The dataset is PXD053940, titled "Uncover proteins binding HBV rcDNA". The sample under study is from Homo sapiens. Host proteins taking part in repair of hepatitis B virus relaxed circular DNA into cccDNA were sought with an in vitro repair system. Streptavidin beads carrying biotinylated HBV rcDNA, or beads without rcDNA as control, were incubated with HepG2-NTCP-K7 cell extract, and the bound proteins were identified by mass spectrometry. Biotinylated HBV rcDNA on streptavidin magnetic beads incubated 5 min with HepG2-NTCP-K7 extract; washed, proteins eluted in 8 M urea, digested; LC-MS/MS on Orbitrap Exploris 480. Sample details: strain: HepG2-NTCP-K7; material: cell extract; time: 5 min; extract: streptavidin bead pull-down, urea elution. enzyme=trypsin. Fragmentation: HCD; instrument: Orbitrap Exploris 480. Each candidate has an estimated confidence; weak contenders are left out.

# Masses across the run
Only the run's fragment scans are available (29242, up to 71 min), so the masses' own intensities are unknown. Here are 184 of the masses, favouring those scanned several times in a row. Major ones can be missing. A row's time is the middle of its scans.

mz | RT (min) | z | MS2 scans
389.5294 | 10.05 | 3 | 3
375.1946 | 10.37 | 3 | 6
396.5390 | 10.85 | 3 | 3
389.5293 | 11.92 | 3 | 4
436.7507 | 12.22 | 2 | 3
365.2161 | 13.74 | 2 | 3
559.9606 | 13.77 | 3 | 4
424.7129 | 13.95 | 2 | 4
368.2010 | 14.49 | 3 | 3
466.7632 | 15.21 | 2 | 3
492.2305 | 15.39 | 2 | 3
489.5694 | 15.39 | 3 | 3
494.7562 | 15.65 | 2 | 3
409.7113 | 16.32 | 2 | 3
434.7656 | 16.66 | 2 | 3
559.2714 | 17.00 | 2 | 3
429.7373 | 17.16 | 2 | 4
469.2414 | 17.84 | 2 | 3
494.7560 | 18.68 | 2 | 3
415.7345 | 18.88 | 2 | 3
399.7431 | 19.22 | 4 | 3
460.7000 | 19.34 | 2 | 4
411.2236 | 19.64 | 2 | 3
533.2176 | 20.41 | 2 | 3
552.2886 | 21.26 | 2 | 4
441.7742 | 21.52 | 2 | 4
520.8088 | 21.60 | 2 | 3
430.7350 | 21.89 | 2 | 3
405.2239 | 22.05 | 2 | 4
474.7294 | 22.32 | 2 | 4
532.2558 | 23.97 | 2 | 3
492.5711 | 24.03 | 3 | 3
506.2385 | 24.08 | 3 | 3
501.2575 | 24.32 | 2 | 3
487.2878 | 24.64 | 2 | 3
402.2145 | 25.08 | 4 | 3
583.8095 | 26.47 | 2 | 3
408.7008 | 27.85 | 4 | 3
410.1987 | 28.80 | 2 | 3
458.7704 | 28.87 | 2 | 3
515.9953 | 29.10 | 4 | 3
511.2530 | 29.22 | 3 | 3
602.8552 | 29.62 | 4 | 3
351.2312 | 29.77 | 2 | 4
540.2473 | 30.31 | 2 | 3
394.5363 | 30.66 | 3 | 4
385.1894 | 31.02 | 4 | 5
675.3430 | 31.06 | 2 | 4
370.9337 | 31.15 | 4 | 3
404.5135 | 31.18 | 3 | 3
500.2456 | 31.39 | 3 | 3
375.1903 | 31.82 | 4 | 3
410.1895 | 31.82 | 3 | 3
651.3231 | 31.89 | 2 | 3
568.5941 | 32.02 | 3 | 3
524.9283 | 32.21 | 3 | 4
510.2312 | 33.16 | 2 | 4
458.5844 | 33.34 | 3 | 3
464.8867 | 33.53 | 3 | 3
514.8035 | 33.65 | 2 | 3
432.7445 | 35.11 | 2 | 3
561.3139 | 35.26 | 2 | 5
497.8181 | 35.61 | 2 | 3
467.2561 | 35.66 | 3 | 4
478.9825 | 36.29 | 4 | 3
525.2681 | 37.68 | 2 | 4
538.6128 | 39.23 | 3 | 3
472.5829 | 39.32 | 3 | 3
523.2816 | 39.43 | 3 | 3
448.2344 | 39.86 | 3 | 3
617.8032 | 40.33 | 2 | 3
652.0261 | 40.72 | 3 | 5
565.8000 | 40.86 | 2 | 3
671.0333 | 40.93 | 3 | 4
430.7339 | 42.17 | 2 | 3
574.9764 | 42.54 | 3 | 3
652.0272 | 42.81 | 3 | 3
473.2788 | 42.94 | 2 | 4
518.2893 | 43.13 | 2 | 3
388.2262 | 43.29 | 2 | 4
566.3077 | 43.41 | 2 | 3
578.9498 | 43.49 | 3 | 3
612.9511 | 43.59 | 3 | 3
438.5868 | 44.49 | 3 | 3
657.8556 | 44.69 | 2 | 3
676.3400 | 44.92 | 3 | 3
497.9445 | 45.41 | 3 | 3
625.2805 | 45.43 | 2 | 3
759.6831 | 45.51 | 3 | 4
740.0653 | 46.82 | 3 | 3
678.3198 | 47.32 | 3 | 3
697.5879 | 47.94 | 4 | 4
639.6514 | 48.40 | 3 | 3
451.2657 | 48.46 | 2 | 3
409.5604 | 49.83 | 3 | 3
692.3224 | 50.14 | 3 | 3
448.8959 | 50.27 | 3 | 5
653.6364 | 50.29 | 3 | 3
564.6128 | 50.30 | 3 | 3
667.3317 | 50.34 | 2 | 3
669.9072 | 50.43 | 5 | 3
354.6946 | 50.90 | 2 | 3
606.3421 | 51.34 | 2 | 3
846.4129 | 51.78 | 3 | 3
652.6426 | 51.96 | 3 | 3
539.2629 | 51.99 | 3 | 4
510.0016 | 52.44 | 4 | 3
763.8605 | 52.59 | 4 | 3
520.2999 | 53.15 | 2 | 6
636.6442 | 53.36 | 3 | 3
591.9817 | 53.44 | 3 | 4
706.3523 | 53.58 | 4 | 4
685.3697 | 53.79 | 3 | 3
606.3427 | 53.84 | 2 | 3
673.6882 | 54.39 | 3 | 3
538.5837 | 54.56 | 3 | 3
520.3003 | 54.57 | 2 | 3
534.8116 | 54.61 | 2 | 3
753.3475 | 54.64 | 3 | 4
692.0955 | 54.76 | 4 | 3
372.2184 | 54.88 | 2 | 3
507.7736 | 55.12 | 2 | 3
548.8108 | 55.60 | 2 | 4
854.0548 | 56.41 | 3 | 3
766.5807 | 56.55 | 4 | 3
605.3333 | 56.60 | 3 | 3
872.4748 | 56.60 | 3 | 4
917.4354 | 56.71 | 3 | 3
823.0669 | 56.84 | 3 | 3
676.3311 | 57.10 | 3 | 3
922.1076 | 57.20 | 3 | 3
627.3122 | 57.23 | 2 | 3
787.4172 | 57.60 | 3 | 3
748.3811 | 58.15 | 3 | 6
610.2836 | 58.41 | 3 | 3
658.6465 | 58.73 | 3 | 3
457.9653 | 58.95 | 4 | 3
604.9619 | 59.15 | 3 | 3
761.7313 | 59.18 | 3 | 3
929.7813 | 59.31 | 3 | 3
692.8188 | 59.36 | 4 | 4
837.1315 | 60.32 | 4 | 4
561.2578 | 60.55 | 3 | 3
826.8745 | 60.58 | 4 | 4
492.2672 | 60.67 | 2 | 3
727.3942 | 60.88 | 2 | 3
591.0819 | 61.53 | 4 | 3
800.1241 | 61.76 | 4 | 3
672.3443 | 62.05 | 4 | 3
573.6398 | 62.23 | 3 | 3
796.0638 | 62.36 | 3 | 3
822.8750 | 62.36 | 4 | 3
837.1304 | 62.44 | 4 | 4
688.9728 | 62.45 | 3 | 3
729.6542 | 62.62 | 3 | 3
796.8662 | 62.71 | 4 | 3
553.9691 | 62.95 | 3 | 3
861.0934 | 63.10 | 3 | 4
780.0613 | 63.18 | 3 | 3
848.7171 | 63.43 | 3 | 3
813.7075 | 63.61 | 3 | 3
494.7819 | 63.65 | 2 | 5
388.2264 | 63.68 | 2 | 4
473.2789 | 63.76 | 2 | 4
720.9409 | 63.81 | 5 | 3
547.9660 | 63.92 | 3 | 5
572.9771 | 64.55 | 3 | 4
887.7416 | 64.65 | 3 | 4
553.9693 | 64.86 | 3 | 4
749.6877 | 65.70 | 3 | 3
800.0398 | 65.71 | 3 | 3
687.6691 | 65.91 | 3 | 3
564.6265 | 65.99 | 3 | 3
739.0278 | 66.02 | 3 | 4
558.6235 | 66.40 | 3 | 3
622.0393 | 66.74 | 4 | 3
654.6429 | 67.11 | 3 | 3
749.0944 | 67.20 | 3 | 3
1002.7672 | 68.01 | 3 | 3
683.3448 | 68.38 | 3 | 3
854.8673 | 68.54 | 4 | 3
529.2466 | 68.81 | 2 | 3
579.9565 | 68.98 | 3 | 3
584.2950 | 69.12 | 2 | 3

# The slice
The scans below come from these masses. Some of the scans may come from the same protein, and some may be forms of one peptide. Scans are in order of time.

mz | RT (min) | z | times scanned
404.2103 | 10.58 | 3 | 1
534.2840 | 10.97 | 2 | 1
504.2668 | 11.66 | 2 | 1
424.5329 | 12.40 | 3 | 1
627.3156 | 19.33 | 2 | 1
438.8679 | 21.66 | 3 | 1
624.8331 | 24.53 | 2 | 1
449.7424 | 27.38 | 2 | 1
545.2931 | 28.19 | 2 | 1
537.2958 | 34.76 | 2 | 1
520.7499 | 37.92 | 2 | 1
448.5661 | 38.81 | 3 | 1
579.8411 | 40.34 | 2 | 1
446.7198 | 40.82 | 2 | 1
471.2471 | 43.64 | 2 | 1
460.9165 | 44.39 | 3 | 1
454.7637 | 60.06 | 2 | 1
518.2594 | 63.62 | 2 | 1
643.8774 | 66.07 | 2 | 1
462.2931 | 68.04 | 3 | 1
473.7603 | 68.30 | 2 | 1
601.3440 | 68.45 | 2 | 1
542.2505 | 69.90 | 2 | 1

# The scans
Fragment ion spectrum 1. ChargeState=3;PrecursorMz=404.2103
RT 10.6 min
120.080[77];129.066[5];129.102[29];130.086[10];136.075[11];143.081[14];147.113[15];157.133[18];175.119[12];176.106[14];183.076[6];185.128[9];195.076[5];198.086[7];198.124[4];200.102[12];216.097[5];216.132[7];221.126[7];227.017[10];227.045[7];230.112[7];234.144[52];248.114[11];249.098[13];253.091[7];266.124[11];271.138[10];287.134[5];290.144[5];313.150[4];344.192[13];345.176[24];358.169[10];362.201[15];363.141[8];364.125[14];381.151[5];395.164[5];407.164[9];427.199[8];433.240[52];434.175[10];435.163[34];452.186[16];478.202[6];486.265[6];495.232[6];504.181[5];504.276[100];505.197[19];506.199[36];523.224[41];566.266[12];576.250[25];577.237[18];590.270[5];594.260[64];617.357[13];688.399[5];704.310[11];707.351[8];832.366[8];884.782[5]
Fragment annotation: y1-H2O = 129.102; y1-NH3 = 130.086; int. AA = 143.081; y1 = 147.113; int. AL-CO = 157.133; int. AL = 185.128; int. QS-H2O = 198.086; int. AQ = 200.102; int. QS = 216.097; y2-H2O = 216.132; y2 = 234.144; b2-H2O = 248.114; b2-NH3 = 249.098; int. HD = 253.091; b2 = 266.124; int. AAQ = 271.138; int. AQS = 287.134; y3-H2O = 344.192; y3-NH3 = 345.176; int. AAQS = 358.169; y3 = 362.201; b3-H2O = 363.141; b3-NH3 = 364.125; b3 = 381.151; int. HDAA = 395.164; y4 = 433.240; b4-H2O = 434.175; b4-NH3 = 435.163; b4 = 452.186; y5-H2O = 486.265; a5 = 495.232; y5 = 504.276; b5-NH3 = 506.199; b5 = 523.224; a6 = 566.266; b6-H2O = 576.250; b6-NH3 = 577.237; b6 = 594.260; y6 = 617.357; y7 = 688.399; b7 = 707.351
Interpretation: QHDAAALAAQSK
How sure: near certain, 99%
Source protein: a variant or close relative of Actin-binding LIM protein 1 (ABLIM1, O14639)

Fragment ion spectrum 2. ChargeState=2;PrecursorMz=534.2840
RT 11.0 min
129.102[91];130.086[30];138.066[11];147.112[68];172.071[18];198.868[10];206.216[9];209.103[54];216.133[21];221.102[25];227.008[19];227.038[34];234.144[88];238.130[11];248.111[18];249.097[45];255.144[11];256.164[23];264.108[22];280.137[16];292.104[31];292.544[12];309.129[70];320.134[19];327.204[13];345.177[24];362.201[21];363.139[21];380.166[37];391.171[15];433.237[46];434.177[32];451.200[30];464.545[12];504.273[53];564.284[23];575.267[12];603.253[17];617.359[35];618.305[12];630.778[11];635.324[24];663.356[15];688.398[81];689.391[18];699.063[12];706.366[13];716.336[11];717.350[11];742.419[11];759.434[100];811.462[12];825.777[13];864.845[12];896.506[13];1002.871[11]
Fragment annotation: y1-H2O = 129.102; y1-NH3 = 130.086; y1 = 147.112; b1 = 172.071; int. HA = 209.103; y2-H2O = 216.133; y2 = 234.144; int. AAL = 256.164; int. HAA = 280.137; b2-NH3 = 292.104; b2 = 309.129; int. AALA = 327.204; y3-NH3 = 345.177; y3 = 362.201; b3-NH3 = 363.139; b3 = 380.166; y4 = 433.237; b4-NH3 = 434.177; b4 = 451.200; y5 = 504.273; b5 = 564.284; y6 = 617.359; b6-NH3 = 618.305; b6 = 635.324; y7 = 688.398; b7 = 706.366; y8 = 759.434
Interpretation: (carb)-QHAALAAQSK
How sure: very likely, 90%
Source protein: Actin-binding LIM protein 1 (ABLIM1, O14639)

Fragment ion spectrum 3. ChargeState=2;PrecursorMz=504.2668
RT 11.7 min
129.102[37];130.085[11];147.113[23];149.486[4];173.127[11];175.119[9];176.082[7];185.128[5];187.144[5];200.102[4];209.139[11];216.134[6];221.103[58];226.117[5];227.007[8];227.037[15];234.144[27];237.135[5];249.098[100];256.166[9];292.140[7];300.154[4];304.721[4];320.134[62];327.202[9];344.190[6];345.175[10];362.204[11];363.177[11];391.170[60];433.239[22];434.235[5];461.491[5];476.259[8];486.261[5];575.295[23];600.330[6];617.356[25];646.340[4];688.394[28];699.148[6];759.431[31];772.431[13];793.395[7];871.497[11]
Compared with scan 2, this peptide measures about 60.03 Da lighter. Shared peaks include scan 2's y1, y2, y3, y4, y6, y7 and y8. Moved by the same mass: scan 2's b2 to 249.098, b3 to 320.134, b4 to 391.170, b6 to 575.295, b7 to 646.340.
Fragment annotation: y1-H2O = 129.102; y1-NH3 = 130.085; y1 = 147.113; int. AL = 185.128; int. AQ = 200.102; y2-H2O = 216.134; a2 = 221.103; y2 = 234.144; b2 = 249.098; int. AAL = 256.166; a3 = 292.140; b3 = 320.134; int. AALA = 327.202; y3-H2O = 344.190; y3-NH3 = 345.175; y3 = 362.204; a4 = 363.177; b4 = 391.170; y4 = 433.239; y5-H2O = 486.261; b6 = 575.295; y6-NH3 = 600.330; y6 = 617.356; b7 = 646.340; y7 = 688.394; y8 = 759.431
Interpretation: (pyro)-QHAALAAQSK
How sure: near certain, 99%
Source protein: Actin-binding LIM protein 1 (ABLIM1, O14639)

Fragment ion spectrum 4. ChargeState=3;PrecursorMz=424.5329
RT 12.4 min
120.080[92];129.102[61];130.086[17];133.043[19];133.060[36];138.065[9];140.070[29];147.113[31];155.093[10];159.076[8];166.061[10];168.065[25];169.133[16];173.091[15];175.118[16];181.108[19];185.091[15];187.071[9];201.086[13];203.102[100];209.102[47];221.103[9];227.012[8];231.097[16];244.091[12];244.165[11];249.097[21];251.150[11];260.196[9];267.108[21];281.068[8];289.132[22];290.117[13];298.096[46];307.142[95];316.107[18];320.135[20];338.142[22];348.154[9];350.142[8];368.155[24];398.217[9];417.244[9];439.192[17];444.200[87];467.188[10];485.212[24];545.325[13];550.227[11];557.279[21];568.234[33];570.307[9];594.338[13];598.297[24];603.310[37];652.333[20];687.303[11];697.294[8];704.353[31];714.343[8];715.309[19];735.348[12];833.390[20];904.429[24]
Fragment annotation: imm F = 120.080; y1-H2O = 129.102; y1-NH3 = 130.086; imm C(cam) = 133.043; y1 = 147.113; int. AE-CO = 173.091; int. HA-CO = 181.108; int. AE = 201.086; a2 = 203.102; int. HA = 209.102; b2 = 231.097; int. EH-H2O = 249.097; int. LH = 251.150; int. EH = 267.108; y2-H2O = 289.132; y2-NH3 = 290.117; int. HC(cam) = 298.096; y2 = 307.142; int. EHA-H2O = 320.135; int. EHA = 338.142; int. AEF = 348.154; b3-H2O = 350.142; b3 = 368.155; int. FLH = 398.217; b4 = 439.192; y3 = 444.200; int. EHAE = 467.188; int. HAEF = 485.212; b5-H2O = 550.227; b5 = 568.234; a6 = 687.303; b6-H2O = 697.294; y5 = 704.353; b6 = 715.309; y6 = 833.390; y7 = 904.429
Interpretation: TEHAEFLHC(cam)K
How sure: near certain, 99%
Source protein: Dynamin-2 (DNM2, P50570)

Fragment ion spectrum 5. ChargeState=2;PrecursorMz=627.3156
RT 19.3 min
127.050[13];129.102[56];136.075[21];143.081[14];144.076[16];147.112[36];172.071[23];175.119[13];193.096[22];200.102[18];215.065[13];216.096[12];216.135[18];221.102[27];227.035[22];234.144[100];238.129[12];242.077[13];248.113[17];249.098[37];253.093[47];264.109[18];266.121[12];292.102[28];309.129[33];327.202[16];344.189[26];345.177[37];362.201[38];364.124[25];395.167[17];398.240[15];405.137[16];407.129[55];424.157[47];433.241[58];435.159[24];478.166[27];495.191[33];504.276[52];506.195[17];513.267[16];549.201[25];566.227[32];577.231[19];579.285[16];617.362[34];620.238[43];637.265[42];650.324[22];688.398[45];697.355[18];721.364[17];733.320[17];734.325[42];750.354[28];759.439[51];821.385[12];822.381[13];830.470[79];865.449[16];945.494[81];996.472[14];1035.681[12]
Compared with scan 1, this peptide measures about 43.01 Da heavier. The peaks in common include scan 1's y1, y2, y3, y4, y5, y6 and y7. Moved by the same mass: that scan's b2 to 309.129, b3 to 424.157, b4 to 495.191, b5 to 566.227, b6 to 637.265.
Fragment annotation: y1-H2O = 129.102; int. AA = 143.081; a1 = 144.076; y1 = 147.112; b1 = 172.071; int. AQ = 200.102; int. QS = 216.096; y2-H2O = 216.135; y2 = 234.144; int. HD = 253.093; b2-NH3 = 292.102; b2 = 309.129; int. AAAL = 327.202; y3-H2O = 344.189; y3-NH3 = 345.177; y3 = 362.201; int. HDAA = 395.167; b3-NH3 = 407.129; b3 = 424.157; y4 = 433.241; b4-NH3 = 478.166; b4 = 495.191; y5 = 504.276; b5-NH3 = 549.201; b5 = 566.227; y6 = 617.362; b6-NH3 = 620.238; b6 = 637.265; y7 = 688.398; b7-NH3 = 733.320; b7 = 750.354; y8 = 759.439; b8 = 821.385; y9 = 830.470; y10 = 945.494
Interpretation: (carb)-QHDAAALAAQSK
How sure: very likely, 85%
Source protein: a variant or close relative of Actin-binding LIM protein 1 (ABLIM1, O14639)

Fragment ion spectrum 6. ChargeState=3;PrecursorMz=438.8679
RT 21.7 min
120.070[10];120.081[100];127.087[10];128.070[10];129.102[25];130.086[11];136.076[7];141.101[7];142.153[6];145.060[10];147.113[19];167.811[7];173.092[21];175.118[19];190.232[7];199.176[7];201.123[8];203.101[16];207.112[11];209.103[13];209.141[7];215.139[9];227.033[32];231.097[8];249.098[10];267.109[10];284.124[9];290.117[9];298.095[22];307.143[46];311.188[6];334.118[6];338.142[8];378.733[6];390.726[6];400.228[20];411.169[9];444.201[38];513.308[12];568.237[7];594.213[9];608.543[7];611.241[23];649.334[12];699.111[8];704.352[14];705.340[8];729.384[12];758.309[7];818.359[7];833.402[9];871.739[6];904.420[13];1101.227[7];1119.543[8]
Compared with scan 4, this peptide measures about 43.01 Da heavier. Shared peaks include that scan's y1, y2, y3, y5 and y6. Shifted by that mass: scan 4's b5 to 611.241, b6 to 758.309.
Fragment annotation: imm F = 120.081; y1-H2O = 129.102; y1-NH3 = 130.086; b1 = 145.060; y1 = 147.113; int. HA = 209.103; int. EH-H2O = 249.098; int. EH = 267.109; y2-NH3 = 290.117; int. HC(cam) = 298.095; y2 = 307.143; y3 = 444.201; b5 = 611.241; y5 = 704.352; b6 = 758.309; y6 = 833.402
Interpretation: (carb)-TEHAEFLHC(cam)K
How sure: very likely, 85%
Source protein: Dynamin-2 (DNM2, P50570)

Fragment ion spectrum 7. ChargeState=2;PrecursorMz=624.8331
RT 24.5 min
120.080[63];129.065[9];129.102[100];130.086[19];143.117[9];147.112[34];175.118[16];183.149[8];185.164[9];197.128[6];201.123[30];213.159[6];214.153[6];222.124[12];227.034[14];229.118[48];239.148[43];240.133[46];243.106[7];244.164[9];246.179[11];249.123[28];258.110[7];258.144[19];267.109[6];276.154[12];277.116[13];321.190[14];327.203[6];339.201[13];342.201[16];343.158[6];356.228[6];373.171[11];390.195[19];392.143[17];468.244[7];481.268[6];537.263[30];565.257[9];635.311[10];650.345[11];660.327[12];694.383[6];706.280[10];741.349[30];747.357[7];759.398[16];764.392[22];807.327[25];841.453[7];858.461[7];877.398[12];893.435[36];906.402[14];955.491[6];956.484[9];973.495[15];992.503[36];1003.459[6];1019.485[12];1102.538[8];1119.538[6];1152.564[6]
Fragment annotation: imm F = 120.080; y1-H2O = 129.102; y1-NH3 = 130.086; y1 = 147.112; int. VE-CO = 201.123; int. VE = 229.118; b2-H2O = 239.148; b2-NH3 = 240.133; y2-H2O = 258.144; y2 = 276.154; b3-NH3 = 339.201; int. VEN = 343.158; b3 = 356.228; y3-NH3 = 373.171; y3 = 390.195; b4-NH3 = 468.244; y4 = 537.263; y5 = 650.345; b6-H2O = 694.383; y6-NH3 = 747.357; y6 = 764.392; b7-H2O = 841.453; y7 = 893.435; b8-H2O = 955.491; b8-NH3 = 956.484; b8 = 973.495; y8 = 992.503; b9 = 1102.538
Interpretation: QKVENLFNEK
How sure: near certain, 99%
Source protein: General transcription factor II-I (GTF2I, P78347)

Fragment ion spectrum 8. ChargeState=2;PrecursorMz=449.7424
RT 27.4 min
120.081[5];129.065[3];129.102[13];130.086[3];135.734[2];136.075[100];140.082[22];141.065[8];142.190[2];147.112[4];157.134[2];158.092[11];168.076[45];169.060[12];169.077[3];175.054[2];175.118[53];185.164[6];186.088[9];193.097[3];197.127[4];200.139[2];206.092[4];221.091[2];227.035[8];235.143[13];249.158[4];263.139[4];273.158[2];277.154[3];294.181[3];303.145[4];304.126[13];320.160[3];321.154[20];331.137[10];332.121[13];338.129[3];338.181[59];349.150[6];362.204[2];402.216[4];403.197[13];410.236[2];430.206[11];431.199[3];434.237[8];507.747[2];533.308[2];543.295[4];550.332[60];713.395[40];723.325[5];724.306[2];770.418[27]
Fragment annotation: imm Y = 136.075; a2 = 158.092; b2-H2O = 168.076; b2-NH3 = 169.060; b2-H2O isotope = 169.077; y1 = 175.118; b2 = 186.088; int. GY-CO = 193.097; int. GY = 221.091; int. YV-CO = 235.143; int. IY-CO = 249.158; int. YV = 263.139; int. IY = 277.154; int. GYV = 320.160; a3 = 321.154; b3-H2O = 331.137; b3-NH3 = 332.121; y2 = 338.181; b3 = 349.150; b4-H2O = 430.206; y3-NH3 = 434.237; y4-NH3 = 533.308; b5-H2O = 543.295; y4 = 550.332; y5 = 713.395; y6 = 770.418
Interpretation: QGYVIYR
How sure: near certain, 99%
Source protein: Large ribosomal subunit protein eL15 (RPL15, P61313)

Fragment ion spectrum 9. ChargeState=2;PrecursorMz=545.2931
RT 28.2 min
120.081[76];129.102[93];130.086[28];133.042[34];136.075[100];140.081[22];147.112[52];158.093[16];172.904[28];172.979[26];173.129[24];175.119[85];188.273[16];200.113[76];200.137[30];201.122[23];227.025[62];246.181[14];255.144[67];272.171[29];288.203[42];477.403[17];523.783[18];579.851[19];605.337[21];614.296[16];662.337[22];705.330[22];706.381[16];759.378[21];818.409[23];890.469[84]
Fragment annotation: imm Y = 136.075; y1-NH3 = 158.093; y1 = 175.119; b1 = 200.113; y2-NH3 = 255.144; y2 = 272.171; y5 = 605.337; b6 = 705.330; y6 = 706.381; b7 = 818.409; y8 = 890.469
Interpretation: (carb)-RPSTYGIPR
How sure: very likely, 90%
Source protein: General transcription factor II-I (GTF2I, P78347)

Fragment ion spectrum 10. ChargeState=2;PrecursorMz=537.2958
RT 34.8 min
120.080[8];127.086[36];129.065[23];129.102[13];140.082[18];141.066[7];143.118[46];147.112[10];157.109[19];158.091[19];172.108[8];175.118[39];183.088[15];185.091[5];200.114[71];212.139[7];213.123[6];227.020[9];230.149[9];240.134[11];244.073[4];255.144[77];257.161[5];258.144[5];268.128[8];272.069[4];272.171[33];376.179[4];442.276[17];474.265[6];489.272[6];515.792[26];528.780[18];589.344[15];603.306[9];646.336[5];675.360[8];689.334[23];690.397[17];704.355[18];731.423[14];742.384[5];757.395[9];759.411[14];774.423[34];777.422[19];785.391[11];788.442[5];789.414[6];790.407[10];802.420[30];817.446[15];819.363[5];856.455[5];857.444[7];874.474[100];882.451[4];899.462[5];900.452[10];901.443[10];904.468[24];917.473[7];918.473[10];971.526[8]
Fragment annotation: imm F = 120.080; y1-H2O = 157.109; y1-NH3 = 158.091; y1 = 175.118; int. PS = 185.091; b1 = 200.114; y2-NH3 = 255.144; y2 = 272.171; y4 = 442.276; prec-NH3^2+ = 528.780; y5 = 589.344; b6 = 689.334; y6 = 690.397; y7-H2O = 759.411; a7 = 774.423; y7 = 777.422; b7-NH3 = 785.391; b7 = 802.420; y8-NH3 = 857.444; y8 = 874.474; b8-NH3 = 882.451; b8 = 899.462
Interpretation: (carb)-RPSTFGIPR
How sure: very likely, 90%
Source protein: General transcription factor II-I (GTF2I, P78347)

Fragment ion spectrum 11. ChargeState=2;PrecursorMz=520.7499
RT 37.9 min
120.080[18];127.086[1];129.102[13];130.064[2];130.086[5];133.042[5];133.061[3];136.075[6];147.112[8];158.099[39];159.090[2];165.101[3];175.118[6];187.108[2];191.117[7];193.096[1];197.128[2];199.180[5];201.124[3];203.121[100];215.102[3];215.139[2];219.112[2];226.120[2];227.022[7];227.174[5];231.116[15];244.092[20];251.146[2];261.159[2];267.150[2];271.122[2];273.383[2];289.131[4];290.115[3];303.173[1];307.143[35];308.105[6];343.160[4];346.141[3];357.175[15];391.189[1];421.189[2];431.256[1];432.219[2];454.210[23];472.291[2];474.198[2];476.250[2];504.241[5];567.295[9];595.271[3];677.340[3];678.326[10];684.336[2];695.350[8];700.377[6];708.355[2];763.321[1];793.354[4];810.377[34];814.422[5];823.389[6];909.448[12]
Fragment annotation: imm F = 120.080; y1-H2O = 129.102; y1-NH3 = 130.086; imm C(cam) = 133.042; y1 = 147.112; int. VD-CO = 187.108; a2 = 203.121; int. VD = 215.102; b2 = 231.116; int. DQ = 244.092; int. LF = 261.159; y2-H2O = 289.131; y2-NH3 = 290.115; y2 = 307.143; int. FC(cam) = 308.105; int. VDQ = 343.160; b3 = 346.141; int. DQL = 357.175; int. LFC(cam) = 421.189; y3 = 454.210; b4 = 474.198; int. DQLF = 504.241; y4 = 567.295; y5-NH3 = 678.326; y5 = 695.350; y6-NH3 = 793.354; y6 = 810.377; y7 = 909.448
Interpretation: MVDQLFC(cam)K
How sure: near certain, 99%
Source protein: General transcription factor II-I (GTF2I, P78347)

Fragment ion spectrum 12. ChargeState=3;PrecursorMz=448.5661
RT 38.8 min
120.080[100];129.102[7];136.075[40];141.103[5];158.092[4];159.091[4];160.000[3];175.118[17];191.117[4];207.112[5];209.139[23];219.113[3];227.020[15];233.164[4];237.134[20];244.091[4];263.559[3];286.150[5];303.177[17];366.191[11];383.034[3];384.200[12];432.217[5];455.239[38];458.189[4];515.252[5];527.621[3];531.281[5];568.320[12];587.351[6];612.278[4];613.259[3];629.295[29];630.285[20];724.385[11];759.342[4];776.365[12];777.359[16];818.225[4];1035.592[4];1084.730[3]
Fragment annotation: imm F = 120.080; y1-NH3 = 158.092; y1 = 175.118; int. FA-CO = 191.117; a2 = 209.139; int. FA = 219.113; b2 = 237.134; y2-NH3 = 286.150; y2 = 303.177; b3-H2O = 366.191; b3 = 384.200; y3 = 432.217; b4 = 455.239; y4 = 515.252; b5 = 568.320; y5-NH3 = 612.278; y5 = 629.295; y6-NH3 = 759.342; y6 = 776.365
Interpretation: HVFAIFNT(-h2o)EQR
How sure: very likely, 90%
Source protein: Dynamin-2 (DNM2, P50570)

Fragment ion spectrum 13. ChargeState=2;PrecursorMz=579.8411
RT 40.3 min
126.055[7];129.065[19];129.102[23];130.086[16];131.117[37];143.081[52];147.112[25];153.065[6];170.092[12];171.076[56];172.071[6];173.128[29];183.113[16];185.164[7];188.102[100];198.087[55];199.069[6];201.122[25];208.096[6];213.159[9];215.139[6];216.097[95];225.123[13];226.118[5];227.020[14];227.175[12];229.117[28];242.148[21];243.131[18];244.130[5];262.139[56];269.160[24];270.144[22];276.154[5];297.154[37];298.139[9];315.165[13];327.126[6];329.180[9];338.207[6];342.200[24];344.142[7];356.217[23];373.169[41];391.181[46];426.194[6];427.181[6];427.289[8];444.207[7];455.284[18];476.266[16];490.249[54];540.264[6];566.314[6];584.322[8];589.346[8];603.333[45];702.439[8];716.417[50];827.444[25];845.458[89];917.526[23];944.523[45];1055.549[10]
Fragment annotation: y1-H2O = 129.102; y1-NH3 = 130.086; y1 = 147.112; b2-NH3 = 225.123; b2 = 242.148; y2 = 276.154; b3 = 329.180; y4 = 476.266; y6 = 702.439; y8 = 917.526
Interpretation: LQSQLLSLEK
How sure: toss-up, 60%
Not ruled out: LQSQLLSIEK, long shot, 25%
I/L variants: identical fragment masses.
Source protein: Dynamin-2 (DNM2, P50570) (or a close relative)

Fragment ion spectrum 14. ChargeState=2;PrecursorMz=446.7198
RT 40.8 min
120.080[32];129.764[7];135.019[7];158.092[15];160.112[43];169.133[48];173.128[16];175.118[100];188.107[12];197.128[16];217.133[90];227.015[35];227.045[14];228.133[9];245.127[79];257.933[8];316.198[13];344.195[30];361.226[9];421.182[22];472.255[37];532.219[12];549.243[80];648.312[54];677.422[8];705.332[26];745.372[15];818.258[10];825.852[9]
Fragment annotation: imm F = 120.080; y1-NH3 = 158.092; int. VP-CO = 169.133; y1 = 175.118; int. VP = 197.128; a3 = 316.198; b3 = 344.195; y3 = 421.182; b4 = 472.255; y4-NH3 = 532.219; y4 = 549.243; y6 = 745.372
Interpretation: FVPQDMR
How sure: toss-up, 55%

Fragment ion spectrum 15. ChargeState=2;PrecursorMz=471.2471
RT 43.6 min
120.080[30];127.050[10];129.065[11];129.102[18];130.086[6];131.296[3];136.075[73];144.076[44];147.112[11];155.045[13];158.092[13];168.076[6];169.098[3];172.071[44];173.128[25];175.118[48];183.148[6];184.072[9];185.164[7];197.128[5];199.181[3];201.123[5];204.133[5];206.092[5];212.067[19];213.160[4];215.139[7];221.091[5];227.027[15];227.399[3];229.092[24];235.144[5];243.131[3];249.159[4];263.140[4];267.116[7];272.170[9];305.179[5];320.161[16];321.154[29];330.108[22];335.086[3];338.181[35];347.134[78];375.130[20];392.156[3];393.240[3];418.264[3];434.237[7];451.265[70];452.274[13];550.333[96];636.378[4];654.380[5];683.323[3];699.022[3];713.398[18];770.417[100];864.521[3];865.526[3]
Compared with scan 8, this peptide measures about 43.01 Da heavier. Recurring here: that scan's y1, y2, y4, y5 and y6. Shifted by that mass: scan 8's b2 to 229.092, b3 to 392.156.
Fragment annotation: imm Y = 136.075; a1 = 144.076; y1-NH3 = 158.092; b1 = 172.071; y1 = 175.118; int. VI-CO = 185.164; b2-NH3 = 212.067; int. VI = 213.160; int. GY = 221.091; b2 = 229.092; int. YV-CO = 235.144; int. YV = 263.140; int. GYV = 320.161; y2-NH3 = 321.154; y2 = 338.181; b3-NH3 = 375.130; b3 = 392.156; y3-NH3 = 434.237; y3 = 451.265; y4 = 550.333; y5 = 713.398; y6 = 770.417
Interpretation: (carb)-QGYVIYR
How sure: very likely, 85%
Source protein: Large ribosomal subunit protein eL15 (RPL15, P61313)

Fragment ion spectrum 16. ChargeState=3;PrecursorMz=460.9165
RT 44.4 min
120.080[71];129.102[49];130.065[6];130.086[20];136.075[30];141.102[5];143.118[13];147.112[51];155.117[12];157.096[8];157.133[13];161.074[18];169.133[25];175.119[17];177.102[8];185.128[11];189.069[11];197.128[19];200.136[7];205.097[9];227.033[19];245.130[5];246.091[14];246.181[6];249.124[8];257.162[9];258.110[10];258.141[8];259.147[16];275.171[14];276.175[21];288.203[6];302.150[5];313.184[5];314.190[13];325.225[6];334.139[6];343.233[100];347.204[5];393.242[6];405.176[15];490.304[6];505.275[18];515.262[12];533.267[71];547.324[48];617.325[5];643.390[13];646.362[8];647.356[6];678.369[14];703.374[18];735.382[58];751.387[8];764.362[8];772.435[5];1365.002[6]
Fragment annotation: imm F = 120.080; y1-H2O = 129.102; y1-NH3 = 130.086; y1 = 147.112; int. AI-CO = 157.133; int. GM-CO = 161.074; int. PV-CO = 169.133; int. FG-CO = 177.102; int. AI = 185.128; int. GM = 189.069; int. PV = 197.128; int. FG = 205.097; int. FP = 245.130; int. GMG = 246.091; y2 = 246.181; int. GEA = 258.110; b2-NH3 = 259.147; b2 = 276.175; int. GFP = 302.150; y3-H2O = 325.225; int. FGE = 334.139; y3 = 343.233; int. FGEA = 405.176; y4 = 490.304; a5 = 505.275; b5-H2O = 515.262; b5 = 533.267; y5 = 547.324; b6 = 646.362; y6 = 678.369; b7 = 703.374; y7 = 735.382
Interpretation: KFGEAIGMGFPVK
How sure: near certain, 99%
Source protein: General transcription factor II-I (GTF2I, P78347)

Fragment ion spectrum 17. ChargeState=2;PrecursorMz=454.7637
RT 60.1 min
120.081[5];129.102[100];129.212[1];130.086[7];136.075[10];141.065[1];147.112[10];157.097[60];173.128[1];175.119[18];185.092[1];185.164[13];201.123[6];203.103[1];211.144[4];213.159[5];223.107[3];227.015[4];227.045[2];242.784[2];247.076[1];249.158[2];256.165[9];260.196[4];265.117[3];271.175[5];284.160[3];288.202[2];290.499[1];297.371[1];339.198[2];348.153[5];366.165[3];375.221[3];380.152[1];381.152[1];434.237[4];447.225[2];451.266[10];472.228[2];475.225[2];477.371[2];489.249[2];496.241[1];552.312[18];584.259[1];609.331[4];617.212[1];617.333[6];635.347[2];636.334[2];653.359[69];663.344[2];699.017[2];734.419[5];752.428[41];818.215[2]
Fragment annotation: a1 = 129.102; imm Y = 136.075; b1 = 157.097; int. VT-CO = 173.128; y1 = 175.119; int. TT-H2O = 185.092; int. VT = 201.123; int. TT = 203.103; b2 = 256.165; int. TY = 265.117; y2-NH3 = 271.175; y2 = 288.202; b3-H2O = 339.198; int. TTY-H2O = 348.153; int. TTY = 366.165; y3-NH3 = 434.237; y3 = 451.266; y4 = 552.312; y5-H2O = 635.347; y5-NH3 = 636.334; y5 = 653.359; y6 = 752.428
Interpretation: (carb)-IVTTYIR
How sure: very likely, 85%
Source protein: Dynamin-2 (DNM2, P50570)

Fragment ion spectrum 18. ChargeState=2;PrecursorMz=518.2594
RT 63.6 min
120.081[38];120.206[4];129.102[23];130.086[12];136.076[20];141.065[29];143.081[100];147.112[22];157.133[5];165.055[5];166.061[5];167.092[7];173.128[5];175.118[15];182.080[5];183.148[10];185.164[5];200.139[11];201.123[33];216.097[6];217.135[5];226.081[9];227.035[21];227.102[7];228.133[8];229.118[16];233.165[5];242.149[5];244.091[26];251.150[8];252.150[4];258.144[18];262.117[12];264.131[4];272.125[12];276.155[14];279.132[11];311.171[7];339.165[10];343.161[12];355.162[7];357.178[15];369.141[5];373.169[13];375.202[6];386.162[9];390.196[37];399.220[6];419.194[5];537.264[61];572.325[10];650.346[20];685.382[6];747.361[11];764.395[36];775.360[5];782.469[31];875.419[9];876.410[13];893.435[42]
Compared with scan 7, the neutral mass is about 213.15 Da lighter. Recurring here: scan 7's y1, y2, y3, y4, y5, y6 and y7. Moved by the same mass: that scan's b3 to 143.081 (b1 here).
Fragment annotation: imm F = 120.081; y1-H2O = 129.102; y1-NH3 = 130.086; b1 = 143.081; y1 = 147.112; int. NL-CO = 200.139; int. EN-CO = 216.097; int. EN-H2O = 226.081; int. NL = 228.133; int. EN = 244.091; y2-H2O = 258.144; int. FN = 262.117; b2 = 272.125; y2 = 276.155; int. ENL-H2O = 339.165; int. ENL = 357.178; b3-NH3 = 369.141; y3-NH3 = 373.169; int. NLF = 375.202; b3 = 386.162; y3 = 390.196; y4 = 537.264; y5 = 650.346; y6-NH3 = 747.361; y6 = 764.395; y7-H2O = 875.419; y7-NH3 = 876.410; y7 = 893.435
Interpretation: (carb)-VENLFNEK
How sure: likely, 80%
Source protein: General transcription factor II-I (GTF2I, P78347), if the peptide is right

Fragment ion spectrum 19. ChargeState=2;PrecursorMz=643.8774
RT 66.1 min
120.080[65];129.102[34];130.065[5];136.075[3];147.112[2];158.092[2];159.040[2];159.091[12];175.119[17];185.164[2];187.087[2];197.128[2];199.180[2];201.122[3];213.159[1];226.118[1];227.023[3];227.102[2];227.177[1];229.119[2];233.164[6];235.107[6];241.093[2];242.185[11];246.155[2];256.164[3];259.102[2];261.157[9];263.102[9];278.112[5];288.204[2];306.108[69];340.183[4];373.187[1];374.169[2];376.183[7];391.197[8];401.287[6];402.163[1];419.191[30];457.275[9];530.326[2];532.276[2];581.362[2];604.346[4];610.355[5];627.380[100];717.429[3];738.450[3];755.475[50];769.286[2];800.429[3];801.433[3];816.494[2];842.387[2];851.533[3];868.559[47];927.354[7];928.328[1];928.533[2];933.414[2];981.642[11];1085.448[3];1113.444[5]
Fragment annotation: imm F = 120.080; y1-NH3 = 158.092; b1 = 159.040; y1 = 175.119; int. LL-CO = 199.180; int. PE = 227.102; int. LL = 227.177; int. FL-CO = 233.164; int. LK = 242.185; int. FL = 261.157; a2 = 278.112; y2 = 288.204; b2 = 306.108; int. PEL = 340.183; a3 = 391.197; y3 = 401.287; b3 = 419.191; y4 = 530.326; b4 = 532.276; y5-NH3 = 610.355; y5 = 627.380; y6-NH3 = 738.450; y6 = 755.475; y7-NH3 = 851.533; y7 = 868.559; y8 = 981.642
Interpretation: (carb)-DFLLKPELLR
How sure: very likely, 85%
Source protein: Spliceosome RNA helicase DDX39B (DDX39B, Q13838) (or a close relative)

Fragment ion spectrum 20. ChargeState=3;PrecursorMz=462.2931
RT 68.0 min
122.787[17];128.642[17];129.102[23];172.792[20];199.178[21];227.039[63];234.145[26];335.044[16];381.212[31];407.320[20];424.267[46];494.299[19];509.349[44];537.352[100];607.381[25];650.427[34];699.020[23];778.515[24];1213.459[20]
Fragment annotation: y1-H2O = 129.102; y2 = 234.145; y3 = 381.212; b3 = 424.267; y4 = 494.299; b4 = 537.352; y5 = 607.381; b5 = 650.427
Interpretation: (cam)-RPLILQLIFSK
How sure: likely, 70%
Source protein: Dynamin-2 (DNM2, P50570), if the peptide is right

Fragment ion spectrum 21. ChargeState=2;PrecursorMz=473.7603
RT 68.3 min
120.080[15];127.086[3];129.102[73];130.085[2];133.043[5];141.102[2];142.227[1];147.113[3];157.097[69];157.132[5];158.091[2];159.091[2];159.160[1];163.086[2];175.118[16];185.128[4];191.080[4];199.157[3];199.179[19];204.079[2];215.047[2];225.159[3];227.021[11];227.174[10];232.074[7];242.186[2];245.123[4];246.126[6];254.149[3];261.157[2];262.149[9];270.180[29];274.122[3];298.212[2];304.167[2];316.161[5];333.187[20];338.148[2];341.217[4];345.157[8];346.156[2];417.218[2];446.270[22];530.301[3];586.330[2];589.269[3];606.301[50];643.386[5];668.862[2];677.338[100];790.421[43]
Fragment annotation: a1 = 129.102; imm C(cam) = 133.043; b1 = 157.097; int. LA-CO = 157.132; y1-NH3 = 158.091; y1 = 175.118; int. LA = 185.128; a2 = 242.186; int. IC(cam)-CO = 246.126; b2 = 270.180; int. IC(cam) = 274.122; b3 = 341.217; y5-NH3 = 589.269; y5 = 606.301; y6 = 677.338; y7 = 790.421
Interpretation: (carb)-ILATGIC(cam)R
How sure: very likely, 90%
Source protein: All-trans-retinol dehydrogenase [NAD(+)] ADH7 (ADH7, P40394)

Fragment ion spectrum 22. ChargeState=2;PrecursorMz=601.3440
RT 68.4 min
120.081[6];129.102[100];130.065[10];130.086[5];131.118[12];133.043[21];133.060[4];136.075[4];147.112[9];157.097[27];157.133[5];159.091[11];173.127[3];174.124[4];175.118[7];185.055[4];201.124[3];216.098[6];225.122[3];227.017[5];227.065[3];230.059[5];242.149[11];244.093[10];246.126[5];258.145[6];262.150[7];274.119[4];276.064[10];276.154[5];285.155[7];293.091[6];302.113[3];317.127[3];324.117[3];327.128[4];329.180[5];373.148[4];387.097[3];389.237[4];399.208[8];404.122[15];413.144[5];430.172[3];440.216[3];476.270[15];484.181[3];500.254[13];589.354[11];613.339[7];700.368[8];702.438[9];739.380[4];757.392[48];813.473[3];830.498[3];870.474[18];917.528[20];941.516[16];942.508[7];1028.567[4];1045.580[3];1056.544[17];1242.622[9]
Fragment annotation: a1 = 129.102; y1-NH3 = 130.086; y1 = 147.112; b1 = 157.097; int. LS-CO = 173.127; int. LS = 201.124; int. QS = 216.098; int. QL = 242.149; y2-H2O = 258.145; y2 = 276.154; b2 = 285.155; int. SQL = 329.180; y3 = 389.237; y4 = 476.270; y5 = 589.354; y6 = 702.438; y7-NH3 = 813.473; y7 = 830.498; y8 = 917.528; y9-NH3 = 1028.567; y9 = 1045.580
Interpretation: (carb)-LQSQLLSLEK
How sure: likely, 75%
Not ruled out: (carb)-LQSQLLSIEK, long shot, 15%
I/L variants: identical fragment masses.
Source protein: Dynamin-2 (DNM2, P50570) (or a close relative)

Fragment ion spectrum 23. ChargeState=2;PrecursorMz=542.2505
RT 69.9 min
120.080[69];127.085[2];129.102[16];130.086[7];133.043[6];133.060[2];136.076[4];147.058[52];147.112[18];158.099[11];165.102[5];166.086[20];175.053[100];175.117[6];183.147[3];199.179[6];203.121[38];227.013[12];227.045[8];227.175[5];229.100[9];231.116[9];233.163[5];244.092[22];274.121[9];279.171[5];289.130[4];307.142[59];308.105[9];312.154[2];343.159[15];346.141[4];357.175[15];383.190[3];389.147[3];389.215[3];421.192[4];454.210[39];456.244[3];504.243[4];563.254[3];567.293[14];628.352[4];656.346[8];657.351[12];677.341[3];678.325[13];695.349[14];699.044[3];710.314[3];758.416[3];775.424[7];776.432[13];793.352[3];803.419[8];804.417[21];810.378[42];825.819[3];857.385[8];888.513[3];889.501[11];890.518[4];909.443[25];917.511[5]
Compared with scan 11, this peptide measures about 43.00 Da heavier. Shared peaks include scan 11's y1, y2, y3, y4, y5, y6 and y7. Shifted by that mass: that scan's b2 to 274.121, b3 to 389.147.
Fragment annotation: imm F = 120.080; y1-H2O = 129.102; y1-NH3 = 130.086; imm C(cam) = 133.043; a1 = 147.058; y1 = 147.112; b1 = 175.053; int. DQ = 244.092; b2 = 274.121; y2-H2O = 289.130; y2 = 307.142; int. FC(cam) = 308.105; int. VDQ = 343.159; int. DQL = 357.175; b3 = 389.147; int. QLF = 389.215; int. LFC(cam) = 421.192; y3 = 454.210; int. VDQL = 456.244; int. DQLF = 504.243; y4 = 567.293; y5-NH3 = 678.325; y5 = 695.349; y6-NH3 = 793.352; y6 = 810.378; y7 = 909.443
Interpretation: (carb)-MVDQLFC(cam)K
How sure: very likely, 90%
Source protein: General transcription factor II-I (GTF2I, P78347)

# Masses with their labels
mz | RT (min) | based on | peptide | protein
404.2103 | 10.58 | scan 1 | QHDAAALAAQSK | a variant or close relative of ABLIM1
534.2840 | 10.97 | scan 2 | (carb)-QHAALAAQSK | ABLIM1
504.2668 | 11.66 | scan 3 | (pyro)-QHAALAAQSK | ABLIM1
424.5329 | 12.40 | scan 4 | TEHAEFLHC(cam)K | DNM2
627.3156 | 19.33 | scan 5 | (carb)-QHDAAALAAQSK | a variant or close relative of ABLIM1
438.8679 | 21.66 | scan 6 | (carb)-TEHAEFLHC(cam)K | DNM2
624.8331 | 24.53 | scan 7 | QKVENLFNEK | GTF2I
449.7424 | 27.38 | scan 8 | QGYVIYR | RPL15
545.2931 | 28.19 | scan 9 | (carb)-RPSTYGIPR | GTF2I
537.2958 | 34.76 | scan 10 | (carb)-RPSTFGIPR | GTF2I
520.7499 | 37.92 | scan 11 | MVDQLFC(cam)K | GTF2I
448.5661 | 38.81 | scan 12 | HVFAIFNT(-h2o)EQR | DNM2
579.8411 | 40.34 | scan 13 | LQSQLLSLEK (I or L uncertain) | DNM2 (or a close relative)
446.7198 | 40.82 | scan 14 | FVPQDMR (uncertain) | -
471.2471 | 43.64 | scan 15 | (carb)-QGYVIYR | RPL15
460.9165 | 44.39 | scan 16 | KFGEAIGMGFPVK | GTF2I
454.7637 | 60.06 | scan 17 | (carb)-IVTTYIR | DNM2
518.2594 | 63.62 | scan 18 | (carb)-VENLFNEK (uncertain) | GTF2I, if the peptide is right
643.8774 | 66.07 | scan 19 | (carb)-DFLLKPELLR | DDX39B (or a close relative)
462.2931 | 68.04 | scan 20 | (cam)-RPLILQLIFSK (uncertain) | DNM2, if the peptide is right
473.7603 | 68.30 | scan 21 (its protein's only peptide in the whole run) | (carb)-ILATGIC(cam)R | ADH7 (rests on one peptide)
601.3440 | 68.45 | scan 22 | (carb)-LQSQLLSLEK (I or L uncertain) | DNM2 (or a close relative)
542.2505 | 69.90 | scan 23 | (carb)-MVDQLFC(cam)K | GTF2I

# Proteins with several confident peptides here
- Scans 1, 2, 3 and 5: 2 peptides of Actin-binding LIM protein 1 (ABLIM1, O14639) or of its close relatives.
- Scans 4, 6, 12, 13, 17 and 22: 4 peptides of Dynamin-2 (DNM2, P50570). These scans cover residues 78-87, 300-309, 459-465 and 584-594 of its 870 residues. 1 of the peptides could also come from a close relative. Scan 20 may belong here too.
- Scans 7, 9, 10, 11, 16 and 23: 5 peptides of General transcription factor II-I (GTF2I, P78347). These scans cover residues 410-418, 469-476, 735-744, 782-790 and 879-891 of its 998 residues. Scan 18 may belong here too.